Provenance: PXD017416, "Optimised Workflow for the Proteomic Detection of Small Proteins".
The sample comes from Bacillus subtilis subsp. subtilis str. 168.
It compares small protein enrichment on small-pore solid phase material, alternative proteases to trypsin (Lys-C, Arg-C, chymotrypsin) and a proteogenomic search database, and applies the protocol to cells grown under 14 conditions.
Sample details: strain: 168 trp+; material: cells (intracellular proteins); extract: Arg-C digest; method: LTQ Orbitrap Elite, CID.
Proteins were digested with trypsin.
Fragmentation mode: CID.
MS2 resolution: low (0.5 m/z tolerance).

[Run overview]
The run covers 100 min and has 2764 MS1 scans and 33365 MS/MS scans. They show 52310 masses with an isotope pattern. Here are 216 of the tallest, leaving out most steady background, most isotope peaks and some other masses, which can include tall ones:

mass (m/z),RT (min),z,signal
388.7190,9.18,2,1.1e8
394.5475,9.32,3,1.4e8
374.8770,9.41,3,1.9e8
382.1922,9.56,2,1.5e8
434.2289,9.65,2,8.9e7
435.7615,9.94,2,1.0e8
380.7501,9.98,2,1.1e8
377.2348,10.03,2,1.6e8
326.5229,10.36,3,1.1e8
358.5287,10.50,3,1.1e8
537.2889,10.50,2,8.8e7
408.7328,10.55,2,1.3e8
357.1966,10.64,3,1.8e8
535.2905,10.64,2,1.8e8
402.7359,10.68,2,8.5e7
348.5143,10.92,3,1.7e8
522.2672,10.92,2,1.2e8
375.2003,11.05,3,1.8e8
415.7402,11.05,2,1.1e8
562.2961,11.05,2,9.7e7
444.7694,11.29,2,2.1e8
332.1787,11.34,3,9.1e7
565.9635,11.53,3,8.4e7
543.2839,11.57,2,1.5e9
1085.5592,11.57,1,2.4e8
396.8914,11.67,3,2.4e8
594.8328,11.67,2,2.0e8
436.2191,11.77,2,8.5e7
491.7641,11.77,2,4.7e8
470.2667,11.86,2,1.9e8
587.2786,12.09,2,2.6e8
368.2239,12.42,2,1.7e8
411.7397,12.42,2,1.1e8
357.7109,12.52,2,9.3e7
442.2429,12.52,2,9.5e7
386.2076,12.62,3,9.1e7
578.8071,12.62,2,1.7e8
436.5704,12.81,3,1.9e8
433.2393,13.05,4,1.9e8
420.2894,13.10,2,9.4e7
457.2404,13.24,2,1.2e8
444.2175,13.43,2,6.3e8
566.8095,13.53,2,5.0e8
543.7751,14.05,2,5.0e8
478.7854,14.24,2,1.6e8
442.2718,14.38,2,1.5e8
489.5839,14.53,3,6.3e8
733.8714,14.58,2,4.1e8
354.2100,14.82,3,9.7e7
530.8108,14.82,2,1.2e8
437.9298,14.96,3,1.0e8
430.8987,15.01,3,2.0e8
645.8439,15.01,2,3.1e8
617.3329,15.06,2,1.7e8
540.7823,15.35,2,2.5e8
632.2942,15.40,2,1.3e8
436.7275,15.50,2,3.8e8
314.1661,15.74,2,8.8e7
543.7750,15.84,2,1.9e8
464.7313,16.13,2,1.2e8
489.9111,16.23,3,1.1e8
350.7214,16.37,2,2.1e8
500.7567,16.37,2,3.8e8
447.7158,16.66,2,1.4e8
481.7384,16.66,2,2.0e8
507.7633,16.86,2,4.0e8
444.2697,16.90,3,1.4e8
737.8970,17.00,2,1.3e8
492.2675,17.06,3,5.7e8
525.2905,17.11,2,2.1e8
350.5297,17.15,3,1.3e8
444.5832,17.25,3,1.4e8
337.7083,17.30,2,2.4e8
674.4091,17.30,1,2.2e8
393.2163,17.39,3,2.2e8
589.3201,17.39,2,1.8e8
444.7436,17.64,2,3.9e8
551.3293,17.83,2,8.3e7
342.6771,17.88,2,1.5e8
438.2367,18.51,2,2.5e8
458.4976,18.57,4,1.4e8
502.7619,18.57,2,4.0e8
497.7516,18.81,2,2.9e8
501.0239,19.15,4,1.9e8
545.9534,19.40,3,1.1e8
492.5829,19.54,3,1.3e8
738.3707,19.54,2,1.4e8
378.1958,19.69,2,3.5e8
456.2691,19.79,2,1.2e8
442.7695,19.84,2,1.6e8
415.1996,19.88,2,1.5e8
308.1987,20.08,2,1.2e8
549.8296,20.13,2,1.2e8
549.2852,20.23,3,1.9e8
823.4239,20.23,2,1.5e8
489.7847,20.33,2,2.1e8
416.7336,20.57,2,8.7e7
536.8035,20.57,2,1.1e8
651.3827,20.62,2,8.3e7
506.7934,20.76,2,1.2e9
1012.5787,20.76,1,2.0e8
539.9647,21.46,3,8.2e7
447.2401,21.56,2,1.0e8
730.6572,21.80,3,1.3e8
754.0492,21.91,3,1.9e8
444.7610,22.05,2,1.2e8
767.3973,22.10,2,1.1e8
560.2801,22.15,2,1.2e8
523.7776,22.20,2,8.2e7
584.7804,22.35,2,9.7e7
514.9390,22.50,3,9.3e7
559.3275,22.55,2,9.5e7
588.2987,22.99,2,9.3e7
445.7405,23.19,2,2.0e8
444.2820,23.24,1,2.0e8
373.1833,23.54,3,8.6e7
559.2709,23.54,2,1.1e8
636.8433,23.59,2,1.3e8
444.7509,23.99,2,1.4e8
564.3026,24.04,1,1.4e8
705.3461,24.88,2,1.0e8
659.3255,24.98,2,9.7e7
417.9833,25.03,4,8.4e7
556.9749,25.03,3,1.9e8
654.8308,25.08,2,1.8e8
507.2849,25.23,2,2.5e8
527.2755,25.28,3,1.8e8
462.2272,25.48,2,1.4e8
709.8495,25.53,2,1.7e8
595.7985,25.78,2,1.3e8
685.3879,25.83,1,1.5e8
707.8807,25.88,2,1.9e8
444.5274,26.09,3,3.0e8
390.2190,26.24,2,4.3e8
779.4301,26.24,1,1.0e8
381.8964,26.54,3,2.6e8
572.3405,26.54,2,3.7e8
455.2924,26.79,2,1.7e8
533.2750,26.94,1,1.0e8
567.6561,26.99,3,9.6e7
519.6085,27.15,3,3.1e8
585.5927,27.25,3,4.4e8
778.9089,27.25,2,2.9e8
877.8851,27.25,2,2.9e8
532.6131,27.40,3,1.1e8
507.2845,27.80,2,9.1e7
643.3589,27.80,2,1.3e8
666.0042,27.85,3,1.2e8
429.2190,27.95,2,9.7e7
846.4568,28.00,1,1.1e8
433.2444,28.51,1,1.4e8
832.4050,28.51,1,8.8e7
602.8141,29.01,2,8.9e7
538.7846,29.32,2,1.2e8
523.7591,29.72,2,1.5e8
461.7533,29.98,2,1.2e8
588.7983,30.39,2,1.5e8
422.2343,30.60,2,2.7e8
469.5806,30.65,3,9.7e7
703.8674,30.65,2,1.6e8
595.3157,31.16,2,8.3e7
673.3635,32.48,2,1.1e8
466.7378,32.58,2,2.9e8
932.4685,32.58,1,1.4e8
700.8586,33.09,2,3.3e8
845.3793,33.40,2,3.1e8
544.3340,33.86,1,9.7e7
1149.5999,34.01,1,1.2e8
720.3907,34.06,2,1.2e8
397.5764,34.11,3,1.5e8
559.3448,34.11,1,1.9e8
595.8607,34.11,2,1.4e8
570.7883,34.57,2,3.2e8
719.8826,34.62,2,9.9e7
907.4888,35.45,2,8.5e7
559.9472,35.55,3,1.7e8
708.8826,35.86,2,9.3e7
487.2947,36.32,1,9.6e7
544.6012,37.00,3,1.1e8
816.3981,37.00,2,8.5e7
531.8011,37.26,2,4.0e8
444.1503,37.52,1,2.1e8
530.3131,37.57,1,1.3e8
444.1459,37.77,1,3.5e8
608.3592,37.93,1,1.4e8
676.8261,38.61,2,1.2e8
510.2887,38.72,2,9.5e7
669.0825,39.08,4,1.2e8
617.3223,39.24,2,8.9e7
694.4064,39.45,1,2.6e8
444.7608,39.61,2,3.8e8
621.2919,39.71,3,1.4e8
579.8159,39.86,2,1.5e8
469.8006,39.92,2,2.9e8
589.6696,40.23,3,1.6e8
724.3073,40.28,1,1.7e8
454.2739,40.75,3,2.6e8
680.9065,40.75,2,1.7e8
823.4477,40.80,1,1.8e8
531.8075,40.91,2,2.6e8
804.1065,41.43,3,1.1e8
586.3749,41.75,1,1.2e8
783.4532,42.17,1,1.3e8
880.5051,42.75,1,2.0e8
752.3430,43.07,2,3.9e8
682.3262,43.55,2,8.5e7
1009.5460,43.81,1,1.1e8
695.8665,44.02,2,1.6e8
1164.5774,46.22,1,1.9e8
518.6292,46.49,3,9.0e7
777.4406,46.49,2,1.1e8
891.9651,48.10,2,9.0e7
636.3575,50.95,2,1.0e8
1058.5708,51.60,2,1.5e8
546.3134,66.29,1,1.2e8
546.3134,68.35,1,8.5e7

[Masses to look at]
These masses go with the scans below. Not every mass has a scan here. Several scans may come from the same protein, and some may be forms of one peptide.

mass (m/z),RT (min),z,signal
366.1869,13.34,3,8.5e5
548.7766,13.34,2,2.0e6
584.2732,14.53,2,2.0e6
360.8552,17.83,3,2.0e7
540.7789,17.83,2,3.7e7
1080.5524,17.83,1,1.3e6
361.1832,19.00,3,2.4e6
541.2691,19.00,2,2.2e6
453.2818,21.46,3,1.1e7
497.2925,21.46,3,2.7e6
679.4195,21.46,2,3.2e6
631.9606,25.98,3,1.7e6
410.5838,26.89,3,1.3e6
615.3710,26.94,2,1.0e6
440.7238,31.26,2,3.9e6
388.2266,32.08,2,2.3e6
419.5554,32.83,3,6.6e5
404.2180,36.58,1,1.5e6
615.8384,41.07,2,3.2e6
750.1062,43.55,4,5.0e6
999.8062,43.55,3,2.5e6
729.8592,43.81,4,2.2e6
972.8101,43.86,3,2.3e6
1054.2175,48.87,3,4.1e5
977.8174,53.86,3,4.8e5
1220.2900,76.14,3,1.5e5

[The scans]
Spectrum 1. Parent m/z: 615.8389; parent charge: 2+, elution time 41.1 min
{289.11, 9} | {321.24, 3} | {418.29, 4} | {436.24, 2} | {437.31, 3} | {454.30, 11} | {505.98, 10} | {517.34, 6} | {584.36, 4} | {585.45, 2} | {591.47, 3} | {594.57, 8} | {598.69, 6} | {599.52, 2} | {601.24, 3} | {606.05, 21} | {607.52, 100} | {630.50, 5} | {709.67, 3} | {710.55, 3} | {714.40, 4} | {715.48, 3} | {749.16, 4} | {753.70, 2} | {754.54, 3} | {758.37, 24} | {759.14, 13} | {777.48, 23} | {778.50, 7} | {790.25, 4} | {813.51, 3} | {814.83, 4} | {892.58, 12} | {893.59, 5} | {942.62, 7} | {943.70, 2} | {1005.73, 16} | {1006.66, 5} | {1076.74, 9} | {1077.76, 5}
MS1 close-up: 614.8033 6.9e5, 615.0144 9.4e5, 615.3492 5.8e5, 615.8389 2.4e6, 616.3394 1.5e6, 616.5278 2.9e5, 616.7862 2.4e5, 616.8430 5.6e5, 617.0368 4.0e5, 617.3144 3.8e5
Best match: (+26)-KAIDFLVENR
Estimated confidence: 90%
Marked peaks: 289.11 -> y2, 418.29 -> y3, 517.34 -> y4, 630.50 -> y5, 777.48 -> y6, 892.58 -> y7, 1005.73 -> y8, 1076.74 -> y9, 454.30 -> b4, 714.40 -> b6, 813.51 -> b7, 942.62 -> b8, 321.24 -> b3-H2O, 436.24 -> b4-H2O, 437.31 -> b4-NH3, 584.36 -> b5-NH3, 778.50 -> y6 M+1, 893.59 -> y7 M+1, 943.70 -> b8 M+1, 1006.66 -> y8 M+1, 1077.76 -> y9 M+1

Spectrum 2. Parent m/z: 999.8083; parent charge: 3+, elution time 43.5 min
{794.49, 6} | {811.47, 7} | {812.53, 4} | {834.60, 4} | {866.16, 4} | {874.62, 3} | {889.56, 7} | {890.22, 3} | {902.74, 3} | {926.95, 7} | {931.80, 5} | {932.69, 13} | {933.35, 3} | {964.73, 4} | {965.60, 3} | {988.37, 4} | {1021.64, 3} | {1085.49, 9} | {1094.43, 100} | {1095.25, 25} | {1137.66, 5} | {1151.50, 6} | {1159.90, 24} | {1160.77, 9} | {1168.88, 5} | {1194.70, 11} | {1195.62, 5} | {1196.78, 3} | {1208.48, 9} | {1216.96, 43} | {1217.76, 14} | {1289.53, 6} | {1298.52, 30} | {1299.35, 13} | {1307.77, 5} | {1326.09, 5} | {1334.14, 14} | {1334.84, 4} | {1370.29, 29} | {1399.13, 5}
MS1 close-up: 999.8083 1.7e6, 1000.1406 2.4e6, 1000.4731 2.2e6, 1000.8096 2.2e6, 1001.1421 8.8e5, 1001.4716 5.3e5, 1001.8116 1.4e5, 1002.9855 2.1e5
Best match: MAEAYNMPVENIKQAIGSTDAMKEDLK
Estimated confidence: 90%
Marked peaks: 834.60 -> y7, 1137.66 -> y10, 1194.70 -> y11, 1307.77 -> y12, 874.62 -> y16 2+, 1094.43 -> y20 2+, 1159.90 -> y21 2+, 1216.96 -> y22 2+, 1298.52 -> y23 2+, 1334.14 -> y24 2+, 811.47 -> b7, 902.74 -> b16 2+, 932.69 -> y25 3+ or y8-NH3, 1085.49 -> y20-H2O 2+ or y20-NH3 2+, 812.53 -> b7 M+1, 1195.62 -> y11 M+1

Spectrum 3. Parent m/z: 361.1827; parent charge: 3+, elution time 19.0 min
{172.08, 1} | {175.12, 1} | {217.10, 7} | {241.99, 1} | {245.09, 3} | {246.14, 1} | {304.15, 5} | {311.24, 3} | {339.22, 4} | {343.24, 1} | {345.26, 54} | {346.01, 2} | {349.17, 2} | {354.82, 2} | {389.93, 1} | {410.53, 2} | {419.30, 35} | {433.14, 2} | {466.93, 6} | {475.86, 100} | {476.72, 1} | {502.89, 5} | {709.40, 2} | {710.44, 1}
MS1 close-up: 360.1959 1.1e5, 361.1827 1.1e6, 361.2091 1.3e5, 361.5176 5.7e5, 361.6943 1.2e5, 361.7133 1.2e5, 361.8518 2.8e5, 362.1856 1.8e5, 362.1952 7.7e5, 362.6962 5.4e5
Best match: MLKEFEQ(deam)R
Estimated confidence: 99%
Marked peaks: 175.12 -> y1, 304.15 -> y2, 433.14 -> y3, 709.40 -> y5, 419.30 -> y6 2+, 475.86 -> y7 2+, 245.09 -> b2, 466.93 -> y7-H2O 2+, 345.26 -> a3, 710.44 -> y5 M+1

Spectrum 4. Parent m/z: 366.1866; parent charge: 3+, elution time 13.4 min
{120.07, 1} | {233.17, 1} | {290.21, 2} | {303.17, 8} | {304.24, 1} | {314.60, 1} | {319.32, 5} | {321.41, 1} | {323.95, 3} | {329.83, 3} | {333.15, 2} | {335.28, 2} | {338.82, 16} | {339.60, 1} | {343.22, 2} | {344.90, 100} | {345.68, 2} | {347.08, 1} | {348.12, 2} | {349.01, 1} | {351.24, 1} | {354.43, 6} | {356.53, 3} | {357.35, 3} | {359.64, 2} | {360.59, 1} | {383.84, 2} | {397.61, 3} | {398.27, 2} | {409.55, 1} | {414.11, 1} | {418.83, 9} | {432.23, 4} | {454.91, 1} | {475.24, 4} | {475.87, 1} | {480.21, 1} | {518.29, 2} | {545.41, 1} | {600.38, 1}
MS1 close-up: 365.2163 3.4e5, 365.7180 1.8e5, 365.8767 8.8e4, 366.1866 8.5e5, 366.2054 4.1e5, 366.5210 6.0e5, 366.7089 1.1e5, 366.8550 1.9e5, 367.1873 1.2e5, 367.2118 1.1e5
Best match: M(ox)LKEFEQR
Estimated confidence: 99%
Marked peaks: 303.17 -> y2, 432.23 -> y3, 418.83 -> y6 2+, 475.24 -> y7 2+, 397.61 -> b6 2+

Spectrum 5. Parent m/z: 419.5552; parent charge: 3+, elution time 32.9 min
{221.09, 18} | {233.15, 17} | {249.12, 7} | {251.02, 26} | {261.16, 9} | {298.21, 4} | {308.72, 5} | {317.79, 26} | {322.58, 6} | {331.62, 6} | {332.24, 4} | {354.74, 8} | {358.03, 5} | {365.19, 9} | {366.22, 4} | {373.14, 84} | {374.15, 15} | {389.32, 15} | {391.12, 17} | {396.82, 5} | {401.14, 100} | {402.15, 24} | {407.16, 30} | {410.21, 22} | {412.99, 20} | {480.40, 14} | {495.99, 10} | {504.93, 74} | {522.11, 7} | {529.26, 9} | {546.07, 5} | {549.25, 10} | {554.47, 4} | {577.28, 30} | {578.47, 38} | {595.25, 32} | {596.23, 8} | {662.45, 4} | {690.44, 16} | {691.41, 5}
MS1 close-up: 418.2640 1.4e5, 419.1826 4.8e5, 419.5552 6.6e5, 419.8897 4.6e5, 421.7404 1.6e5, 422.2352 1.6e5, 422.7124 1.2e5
Best match: TFKTALDDAFK
Estimated confidence: 99%
Marked peaks: 365.19 -> y3, 480.40 -> y4, 595.25 -> y5, 298.21 -> y5 2+, 354.74 -> y6 2+, 504.93 -> y9 2+, 578.47 -> y10 2+, 249.12 -> b2, 549.25 -> b5, 662.45 -> b6, 331.62 -> b6 2+, 389.32 -> b7 2+, 221.09 -> a2, 596.23 -> y5 M+1

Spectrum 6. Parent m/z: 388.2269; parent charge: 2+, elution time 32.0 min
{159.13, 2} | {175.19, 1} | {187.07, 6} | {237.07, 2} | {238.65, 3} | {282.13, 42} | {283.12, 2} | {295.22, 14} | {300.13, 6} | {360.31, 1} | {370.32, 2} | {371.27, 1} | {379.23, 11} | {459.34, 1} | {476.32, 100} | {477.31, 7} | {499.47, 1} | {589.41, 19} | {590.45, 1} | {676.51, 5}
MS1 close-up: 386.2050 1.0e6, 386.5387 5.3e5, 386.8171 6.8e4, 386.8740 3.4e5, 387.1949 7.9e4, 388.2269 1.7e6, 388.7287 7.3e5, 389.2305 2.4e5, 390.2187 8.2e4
Best match: VSIPGFR
Estimated confidence: 99%
Marked peaks: 175.19 -> y1, 476.32 -> y4, 238.65 -> y4 2+, 589.41 -> y5, 295.22 -> y5 2+, 676.51 -> y6, 187.07 -> b2, 300.13 -> b3, 282.13 -> b3-H2O, 159.13 -> a2, 477.31 -> y4 M+1, 590.45 -> y5 M+1

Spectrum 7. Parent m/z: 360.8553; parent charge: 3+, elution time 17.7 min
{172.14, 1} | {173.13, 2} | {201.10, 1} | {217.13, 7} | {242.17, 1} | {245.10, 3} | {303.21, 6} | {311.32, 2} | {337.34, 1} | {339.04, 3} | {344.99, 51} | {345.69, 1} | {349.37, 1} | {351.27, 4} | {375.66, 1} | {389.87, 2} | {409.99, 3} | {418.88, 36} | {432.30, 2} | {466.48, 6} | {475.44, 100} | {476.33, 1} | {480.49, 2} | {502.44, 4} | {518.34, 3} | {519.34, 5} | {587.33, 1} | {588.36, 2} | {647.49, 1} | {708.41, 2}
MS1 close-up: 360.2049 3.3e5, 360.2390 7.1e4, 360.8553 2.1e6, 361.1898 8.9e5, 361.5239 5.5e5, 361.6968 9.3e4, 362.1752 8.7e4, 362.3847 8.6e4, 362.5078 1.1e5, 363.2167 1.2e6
Relative to scan 3, this peptide measures about 0.98 Da lighter. Recurring here: scan 3's b2, y6 2+ and y7 2+.
Best match: MLKEFEQR
Estimated confidence: 99%
Marked peaks: 303.21 -> y2, 432.30 -> y3, 708.41 -> y5, 418.88 -> y6 2+, 475.44 -> y7 2+, 245.10 -> b2, 502.44 -> b4, 466.48 -> y7-H2O 2+

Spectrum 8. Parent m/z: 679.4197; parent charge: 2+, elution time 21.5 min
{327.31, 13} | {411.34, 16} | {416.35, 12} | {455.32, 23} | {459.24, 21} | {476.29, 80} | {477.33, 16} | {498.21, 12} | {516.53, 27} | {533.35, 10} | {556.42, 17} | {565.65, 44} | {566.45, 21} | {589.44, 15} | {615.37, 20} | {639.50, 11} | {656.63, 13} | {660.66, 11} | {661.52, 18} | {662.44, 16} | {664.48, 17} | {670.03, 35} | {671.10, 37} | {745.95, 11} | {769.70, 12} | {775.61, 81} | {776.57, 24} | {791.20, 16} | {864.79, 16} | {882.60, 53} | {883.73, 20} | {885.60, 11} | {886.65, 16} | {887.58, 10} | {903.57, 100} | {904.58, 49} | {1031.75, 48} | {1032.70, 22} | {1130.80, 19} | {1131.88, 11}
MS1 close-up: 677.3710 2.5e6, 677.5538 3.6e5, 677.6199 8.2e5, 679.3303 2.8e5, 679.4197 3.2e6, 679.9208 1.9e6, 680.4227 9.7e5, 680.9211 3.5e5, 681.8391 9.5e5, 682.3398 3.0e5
Against scan 6, the neutral mass is about 582.39 Da heavier. Shared peaks include that scan's y4 and y5. Moved by the same mass: scan 6's b2 to 769.70 (b7 here), b3 to 882.60 (b8 here).
Best match: KVVKQVSIPGFR
Estimated confidence: 99%
Marked peaks: 476.29 -> y4, 589.44 -> y5, 775.61 -> y7, 903.57 -> y8, 1031.75 -> y9, 516.53 -> y9 2+, 1130.80 -> y10, 615.37 -> y11 2+, 327.31 -> b3, 455.32 -> b4, 769.70 -> b7, 882.60 -> b8, 459.24 -> y4-NH3, 885.60 -> y8-H2O, 664.48 -> b6-H2O, 670.03 -> parent-H2O 2+, 477.33 -> y4 M+1, 776.57 -> y7 M+1, 883.73 -> b8 M+1, 904.58 -> y8 M+1, 1032.70 -> y9 M+1, 1131.88 -> y10 M+1

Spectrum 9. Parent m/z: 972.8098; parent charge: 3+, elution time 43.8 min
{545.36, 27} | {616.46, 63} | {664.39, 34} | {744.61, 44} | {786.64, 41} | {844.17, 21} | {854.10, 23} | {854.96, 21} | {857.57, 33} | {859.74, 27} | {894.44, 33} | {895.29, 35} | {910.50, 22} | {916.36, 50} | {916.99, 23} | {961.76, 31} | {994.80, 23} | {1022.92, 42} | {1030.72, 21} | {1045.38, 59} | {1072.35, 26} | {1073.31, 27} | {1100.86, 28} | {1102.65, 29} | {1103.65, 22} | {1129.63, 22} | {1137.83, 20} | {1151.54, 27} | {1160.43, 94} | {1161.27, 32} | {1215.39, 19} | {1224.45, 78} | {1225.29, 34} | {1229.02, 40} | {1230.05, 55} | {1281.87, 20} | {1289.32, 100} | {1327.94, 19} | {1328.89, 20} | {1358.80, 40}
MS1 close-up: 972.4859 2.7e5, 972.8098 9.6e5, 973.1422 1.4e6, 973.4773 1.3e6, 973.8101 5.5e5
Best match: GLGIEKDDTTVTDEDVQNELKALQER
Estimated confidence: 99%
Marked peaks: 545.36 -> y4, 616.46 -> y5, 744.61 -> y6, 857.57 -> y7, 1100.86 -> y9, 1229.02 -> y10, 1327.94 -> y11, 786.64 -> y13 2+, 844.17 -> y14 2+, 894.44 -> y15 2+, 994.80 -> y17 2+, 1045.38 -> y18 2+, 1102.65 -> y19 2+, 1160.43 -> y20 2+, 1224.45 -> y21 2+, 859.74 -> y22 3+, 916.36 -> y24 3+, 1129.63 -> b11, 1215.39 -> y21-H2O 2+, 664.39 -> y11 2+ or b13-H2O 2+, 1030.72 -> b10 or b19 2+

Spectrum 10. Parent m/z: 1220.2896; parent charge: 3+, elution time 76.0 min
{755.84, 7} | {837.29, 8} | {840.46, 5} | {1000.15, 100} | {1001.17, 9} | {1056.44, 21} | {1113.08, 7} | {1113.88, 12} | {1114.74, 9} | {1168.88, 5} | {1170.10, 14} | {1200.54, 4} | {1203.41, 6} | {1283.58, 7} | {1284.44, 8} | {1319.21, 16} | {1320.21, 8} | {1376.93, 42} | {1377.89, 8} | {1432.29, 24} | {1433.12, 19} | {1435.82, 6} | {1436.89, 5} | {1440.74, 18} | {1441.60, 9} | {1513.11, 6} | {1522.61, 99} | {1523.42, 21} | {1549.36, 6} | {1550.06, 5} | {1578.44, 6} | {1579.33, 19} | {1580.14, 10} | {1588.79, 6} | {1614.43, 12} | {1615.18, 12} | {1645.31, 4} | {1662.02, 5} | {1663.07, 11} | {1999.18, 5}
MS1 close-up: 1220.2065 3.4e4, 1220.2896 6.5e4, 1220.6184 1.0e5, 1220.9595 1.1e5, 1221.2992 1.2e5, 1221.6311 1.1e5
Best match: FGVEALYQDALDILLPVEYPKAVEEAGIEPVDR
Estimated confidence: 90%
Marked peaks: 1284.44 -> y12, 1056.44 -> y19 2+, 1113.08 -> y20 2+, 1283.58 -> y23 2+, 1319.21 -> y24 2+, 1440.74 -> y26 2+, 1435.82 -> b13, 1662.02 -> b15, 1522.61 -> b28 2+, 1436.89 -> b13 M+1

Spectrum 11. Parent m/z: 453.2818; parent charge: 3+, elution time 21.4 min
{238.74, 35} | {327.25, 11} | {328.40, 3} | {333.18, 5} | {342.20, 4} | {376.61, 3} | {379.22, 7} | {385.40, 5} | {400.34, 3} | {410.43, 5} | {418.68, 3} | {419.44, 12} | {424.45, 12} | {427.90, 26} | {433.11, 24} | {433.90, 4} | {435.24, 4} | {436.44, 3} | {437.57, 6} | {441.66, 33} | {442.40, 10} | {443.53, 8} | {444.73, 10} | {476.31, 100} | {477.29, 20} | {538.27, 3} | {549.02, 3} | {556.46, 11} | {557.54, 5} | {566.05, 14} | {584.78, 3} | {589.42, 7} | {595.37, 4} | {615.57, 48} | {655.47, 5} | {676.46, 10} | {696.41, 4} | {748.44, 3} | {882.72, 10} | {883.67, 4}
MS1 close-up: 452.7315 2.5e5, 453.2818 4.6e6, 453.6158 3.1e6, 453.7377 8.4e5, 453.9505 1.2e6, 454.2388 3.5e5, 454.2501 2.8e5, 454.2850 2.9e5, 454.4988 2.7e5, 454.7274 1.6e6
The same neutral mass as scan 8, at another charge and at about the same time. The peaks in common include scan 8's b3, b8, y4, y5 and y11 2+.
Best match: KVVKQVSIPGFR
Estimated confidence: 99%
Marked peaks: 379.22 -> y3, 476.31 -> y4, 238.74 -> y4 2+, 589.42 -> y5, 676.46 -> y6, 566.05 -> y10 2+, 615.57 -> y11 2+, 327.25 -> b3, 385.40 -> b7 2+, 882.72 -> b8, 441.66 -> b8 2+, 433.11 -> b8-H2O 2+, 477.29 -> y4 M+1, 883.67 -> b8 M+1

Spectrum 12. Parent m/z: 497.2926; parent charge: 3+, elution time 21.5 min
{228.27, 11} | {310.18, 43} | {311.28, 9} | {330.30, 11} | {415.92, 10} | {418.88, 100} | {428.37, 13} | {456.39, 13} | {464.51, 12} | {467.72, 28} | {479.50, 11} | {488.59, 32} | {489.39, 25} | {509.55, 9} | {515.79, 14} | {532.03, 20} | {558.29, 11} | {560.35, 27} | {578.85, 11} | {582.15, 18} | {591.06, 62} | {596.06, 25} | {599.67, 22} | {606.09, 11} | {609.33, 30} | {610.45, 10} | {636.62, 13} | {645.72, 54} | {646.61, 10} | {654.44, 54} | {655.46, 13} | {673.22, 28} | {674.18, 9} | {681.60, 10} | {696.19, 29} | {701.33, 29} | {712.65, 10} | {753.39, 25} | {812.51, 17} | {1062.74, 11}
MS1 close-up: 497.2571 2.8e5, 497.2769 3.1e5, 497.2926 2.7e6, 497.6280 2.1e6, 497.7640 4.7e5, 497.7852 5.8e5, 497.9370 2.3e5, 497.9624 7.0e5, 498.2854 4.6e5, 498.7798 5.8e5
Best match: VTVKPEVKLGEYK
Estimated confidence: 99%
Marked peaks: 310.18 -> y2, 609.33 -> y5, 418.88 -> y7 2+, 532.03 -> y9 2+, 596.06 -> y10 2+, 645.72 -> y11 2+, 696.19 -> y12 2+, 464.51 -> y12 3+, 428.37 -> b4, 654.44 -> b6, 753.39 -> b7, 591.06 -> b11 2+, 610.45 -> y5 M+1, 655.46 -> b6 M+1

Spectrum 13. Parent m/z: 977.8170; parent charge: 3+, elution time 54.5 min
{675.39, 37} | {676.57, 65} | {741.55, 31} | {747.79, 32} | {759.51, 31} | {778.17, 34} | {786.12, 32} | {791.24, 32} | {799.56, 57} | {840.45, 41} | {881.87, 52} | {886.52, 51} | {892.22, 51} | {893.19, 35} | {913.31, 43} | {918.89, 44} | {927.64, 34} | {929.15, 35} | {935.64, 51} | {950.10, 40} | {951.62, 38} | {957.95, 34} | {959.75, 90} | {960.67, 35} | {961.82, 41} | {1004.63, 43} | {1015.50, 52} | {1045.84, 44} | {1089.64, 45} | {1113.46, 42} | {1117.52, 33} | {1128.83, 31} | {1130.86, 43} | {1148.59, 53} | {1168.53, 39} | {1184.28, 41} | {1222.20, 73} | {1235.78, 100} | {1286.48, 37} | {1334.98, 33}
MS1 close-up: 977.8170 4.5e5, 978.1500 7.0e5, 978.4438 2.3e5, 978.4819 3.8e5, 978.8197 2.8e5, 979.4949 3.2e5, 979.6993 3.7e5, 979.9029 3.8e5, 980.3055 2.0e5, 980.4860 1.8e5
Best match: SNLTLEAIAKAENLEVSDEEVDAELTK
Estimated confidence: 90%
Marked peaks: 676.57 -> y6, 1148.59 -> y10, 1235.78 -> y11, 1334.98 -> y12, 1045.84 -> y19 2+, 799.56 -> b15 2+, 950.10 -> b18 2+, 1128.83 -> b21 2+, 1286.48 -> b24 2+

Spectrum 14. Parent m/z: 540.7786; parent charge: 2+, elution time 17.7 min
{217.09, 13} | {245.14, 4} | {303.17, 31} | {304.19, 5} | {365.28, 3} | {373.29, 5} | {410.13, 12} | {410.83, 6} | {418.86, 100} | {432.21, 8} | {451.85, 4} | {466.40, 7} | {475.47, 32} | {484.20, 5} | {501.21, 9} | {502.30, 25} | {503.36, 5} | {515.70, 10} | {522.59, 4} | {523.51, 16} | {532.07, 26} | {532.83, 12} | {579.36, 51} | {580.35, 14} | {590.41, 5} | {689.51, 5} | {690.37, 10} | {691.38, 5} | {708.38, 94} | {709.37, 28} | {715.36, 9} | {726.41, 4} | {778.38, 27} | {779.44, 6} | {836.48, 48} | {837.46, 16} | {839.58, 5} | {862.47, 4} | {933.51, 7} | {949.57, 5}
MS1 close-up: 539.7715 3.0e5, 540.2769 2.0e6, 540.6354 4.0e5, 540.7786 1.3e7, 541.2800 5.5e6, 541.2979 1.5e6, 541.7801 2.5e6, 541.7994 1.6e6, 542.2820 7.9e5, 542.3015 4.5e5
The same neutral mass as scan 7, at another charge and at about the same time. Recurring here: that scan's b2, b4, y2, y3, y5, y6 2+ and y7 2+.
Best match: MLKEFEQR
Estimated confidence: 99%
Marked peaks: 303.17 -> y2, 432.21 -> y3, 579.36 -> y4, 708.38 -> y5, 836.48 -> y6, 418.86 -> y6 2+, 949.57 -> y7, 475.47 -> y7 2+, 245.14 -> b2, 373.29 -> b3, 502.30 -> b4, 778.38 -> b6, 690.37 -> y5-H2O, 466.40 -> y7-H2O 2+, 484.20 -> b4-H2O, 217.09 -> a2, 532.07 -> parent-H2O 2+, 503.36 -> b4 M+1, 580.35 -> y4 M+1, 709.37 -> y5 M+1, 779.44 -> b6 M+1, 837.46 -> y6 M+1

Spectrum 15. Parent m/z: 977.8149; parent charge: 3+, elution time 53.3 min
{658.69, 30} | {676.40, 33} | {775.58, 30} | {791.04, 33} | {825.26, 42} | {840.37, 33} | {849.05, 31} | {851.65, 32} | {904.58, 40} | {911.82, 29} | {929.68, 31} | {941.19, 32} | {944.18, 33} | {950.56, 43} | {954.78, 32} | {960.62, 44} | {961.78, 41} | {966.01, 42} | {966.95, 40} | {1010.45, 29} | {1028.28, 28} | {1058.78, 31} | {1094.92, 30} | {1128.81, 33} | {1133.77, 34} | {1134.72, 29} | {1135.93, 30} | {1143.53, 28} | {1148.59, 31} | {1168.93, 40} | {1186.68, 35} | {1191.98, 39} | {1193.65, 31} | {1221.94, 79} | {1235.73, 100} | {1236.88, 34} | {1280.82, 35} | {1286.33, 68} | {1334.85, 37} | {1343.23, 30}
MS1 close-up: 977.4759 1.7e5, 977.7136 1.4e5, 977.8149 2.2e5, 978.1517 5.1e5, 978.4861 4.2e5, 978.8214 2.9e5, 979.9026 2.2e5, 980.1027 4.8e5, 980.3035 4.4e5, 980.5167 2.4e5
Same precursor as scan 13. The peaks in common include scan 13's b21 2+, b24 2+, y6, y10, y11 and y12.
Best match: SNLTLEAIAKAENLEVSDEEVDAELTK
Estimated confidence: 90%
Marked peaks: 676.40 -> y6, 775.58 -> y7, 904.58 -> y8, 1148.59 -> y10, 1235.73 -> y11, 1334.85 -> y12, 1010.45 -> y18 2+, 849.05 -> b16 2+, 1128.81 -> b21 2+, 1221.94 -> b23 2+, 1286.33 -> b24 2+, 1094.92 -> b11-H2O, 1236.88 -> y11 M+1

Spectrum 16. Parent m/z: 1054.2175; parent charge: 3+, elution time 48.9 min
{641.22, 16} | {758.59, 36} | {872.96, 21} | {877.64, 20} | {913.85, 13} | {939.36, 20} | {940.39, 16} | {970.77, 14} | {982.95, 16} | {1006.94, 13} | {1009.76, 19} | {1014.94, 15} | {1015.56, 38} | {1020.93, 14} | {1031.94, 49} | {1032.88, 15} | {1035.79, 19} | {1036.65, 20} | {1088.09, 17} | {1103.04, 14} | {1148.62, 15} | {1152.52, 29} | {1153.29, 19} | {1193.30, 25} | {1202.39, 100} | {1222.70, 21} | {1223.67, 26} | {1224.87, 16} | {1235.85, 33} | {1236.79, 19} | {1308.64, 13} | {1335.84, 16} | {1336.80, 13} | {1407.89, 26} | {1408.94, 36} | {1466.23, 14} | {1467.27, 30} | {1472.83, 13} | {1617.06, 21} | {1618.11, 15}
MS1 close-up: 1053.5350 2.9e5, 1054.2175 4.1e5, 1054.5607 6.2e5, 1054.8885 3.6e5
Best match: VKSNLTLEAIAKAENLEVSDEEVDAELTK with an M+2 precursor
Estimated confidence: 30%
Next best: VKSN(deam)LTLEAIAKAENLEVSDEEVDAELTK with an M+1 precursor - 15%; VKSNLTLEAIAKAEN(deam)LEVSDEEVDAELTK with an M+1 precursor - 15%; other - 40%
Either deamidation, or the instrument picked a heavier isotope.
Marked peaks (top candidate): 1148.62 -> y10, 1235.85 -> y11, 1202.39 -> y22 2+, 1466.23 -> y27 2+, 1015.56 -> y9-H2O, 1036.65 -> y19-H2O 2+, 1236.79 -> y11 M+1

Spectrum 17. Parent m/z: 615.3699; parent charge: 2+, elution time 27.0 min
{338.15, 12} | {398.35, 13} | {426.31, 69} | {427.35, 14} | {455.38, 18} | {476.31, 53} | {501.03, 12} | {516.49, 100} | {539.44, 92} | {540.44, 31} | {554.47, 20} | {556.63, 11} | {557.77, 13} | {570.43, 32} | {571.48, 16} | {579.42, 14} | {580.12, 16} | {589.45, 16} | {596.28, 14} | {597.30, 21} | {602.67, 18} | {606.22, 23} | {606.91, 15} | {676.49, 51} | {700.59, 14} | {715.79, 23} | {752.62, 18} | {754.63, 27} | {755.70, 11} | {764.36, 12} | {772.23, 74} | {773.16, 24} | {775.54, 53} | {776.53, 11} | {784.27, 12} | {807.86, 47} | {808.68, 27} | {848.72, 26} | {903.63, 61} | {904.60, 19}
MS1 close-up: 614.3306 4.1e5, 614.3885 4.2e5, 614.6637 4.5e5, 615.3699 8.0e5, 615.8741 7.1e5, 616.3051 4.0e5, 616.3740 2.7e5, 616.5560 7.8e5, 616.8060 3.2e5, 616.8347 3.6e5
Relative to scan 11, the neutral mass is about 128.10 Da lighter. Shared peaks include that scan's y4, y5 and y6. Moved by the same mass: that scan's b8 to 754.63 (b7 here).
Best match: VVKQVSIPGFR
Estimated confidence: 99%
Marked peaks: 476.31 -> y4, 589.45 -> y5, 676.49 -> y6, 775.54 -> y7, 903.63 -> y8, 516.49 -> y9 2+, 455.38 -> b4, 554.47 -> b5, 754.63 -> b7, 426.31 -> b8 2+, 755.70 -> b7 M+1, 776.53 -> y7 M+1, 904.60 -> y8 M+1

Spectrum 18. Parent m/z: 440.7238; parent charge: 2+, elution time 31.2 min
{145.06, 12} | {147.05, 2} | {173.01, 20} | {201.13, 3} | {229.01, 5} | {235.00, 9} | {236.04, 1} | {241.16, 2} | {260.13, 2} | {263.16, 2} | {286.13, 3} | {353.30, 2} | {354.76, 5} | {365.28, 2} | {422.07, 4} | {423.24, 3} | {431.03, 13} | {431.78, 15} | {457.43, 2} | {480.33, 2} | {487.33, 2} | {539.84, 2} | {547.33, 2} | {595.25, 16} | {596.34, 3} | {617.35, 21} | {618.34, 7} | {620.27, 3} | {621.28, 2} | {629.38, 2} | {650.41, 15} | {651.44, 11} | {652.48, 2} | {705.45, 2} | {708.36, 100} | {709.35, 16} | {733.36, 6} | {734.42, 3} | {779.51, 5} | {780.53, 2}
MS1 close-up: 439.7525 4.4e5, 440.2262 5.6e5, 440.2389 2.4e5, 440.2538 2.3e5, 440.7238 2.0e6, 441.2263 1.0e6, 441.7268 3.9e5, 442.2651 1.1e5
Relative to scan 5, the neutral mass is about 376.21 Da lighter. Shared peaks include scan 5's y3, y4, y5 and y6 2+. Shifted by that mass: scan 5's b5 to 173.01 (b2 here), b6 to 286.13 (b3 here).
Best match: TALDDAFK
Estimated confidence: 99%
Marked peaks: 147.05 -> y1, 365.28 -> y3, 480.33 -> y4, 595.25 -> y5, 708.36 -> y6, 354.76 -> y6 2+, 779.51 -> y7, 173.01 -> b2, 286.13 -> b3, 145.06 -> a2, 431.78 -> parent-H2O 2+, 596.34 -> y5 M+1, 709.35 -> y6 M+1, 780.53 -> y7 M+1

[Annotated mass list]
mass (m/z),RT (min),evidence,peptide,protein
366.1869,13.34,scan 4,M(ox)LKEFEQR,tig
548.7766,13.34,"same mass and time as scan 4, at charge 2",M(ox)LKEFEQR,tig
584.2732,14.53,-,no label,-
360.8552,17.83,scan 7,MLKEFEQR,tig
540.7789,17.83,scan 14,MLKEFEQR,tig
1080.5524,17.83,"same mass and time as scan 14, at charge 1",MLKEFEQR,tig
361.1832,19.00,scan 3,MLKEFEQ(deam)R,tig
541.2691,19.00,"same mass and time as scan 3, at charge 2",MLKEFEQ(deam)R,tig
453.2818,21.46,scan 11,KVVKQVSIPGFR,tig
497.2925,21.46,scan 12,VTVKPEVKLGEYK,tig
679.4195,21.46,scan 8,KVVKQVSIPGFR,tig
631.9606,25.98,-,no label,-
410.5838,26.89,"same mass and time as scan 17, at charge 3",VVKQVSIPGFR,tig
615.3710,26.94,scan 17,VVKQVSIPGFR,tig
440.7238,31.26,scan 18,TALDDAFK,tig
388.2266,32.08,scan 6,VSIPGFR,tig
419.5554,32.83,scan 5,TFKTALDDAFK,tig
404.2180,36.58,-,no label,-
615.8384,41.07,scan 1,(+26)-KAIDFLVENR,tig
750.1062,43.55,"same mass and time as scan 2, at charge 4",MAEAYNMPVENIKQAIGSTDAMKEDLK,tig
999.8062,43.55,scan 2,MAEAYNMPVENIKQAIGSTDAMKEDLK,tig
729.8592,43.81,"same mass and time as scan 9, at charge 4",GLGIEKDDTTVTDEDVQNELKALQER,tig
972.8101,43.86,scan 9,GLGIEKDDTTVTDEDVQNELKALQER,tig
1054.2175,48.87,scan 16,VKSNLTLEAIAKAENLEVSDEEVDAELTK with an M+2 precursor (only a guess),"tig, if the peptide is right"
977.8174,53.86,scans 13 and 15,SNLTLEAIAKAENLEVSDEEVDAELTK,tig
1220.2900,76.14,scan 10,FGVEALYQDALDILLPVEYPKAVEEAGIEPVDR,tig

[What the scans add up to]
- Scans 1, 2, 3, 4, 5, 6, 7, 8, 9, 10, 11, 12, 13, 14, 15, 17 and 18: 12 peptides of Trigger factor (tig, P80698). These scans cover residues 23-45, 58-90, 110-148, 316-323, 359-412 and 415-424 of its 424 residues. Scan 16 may belong here too.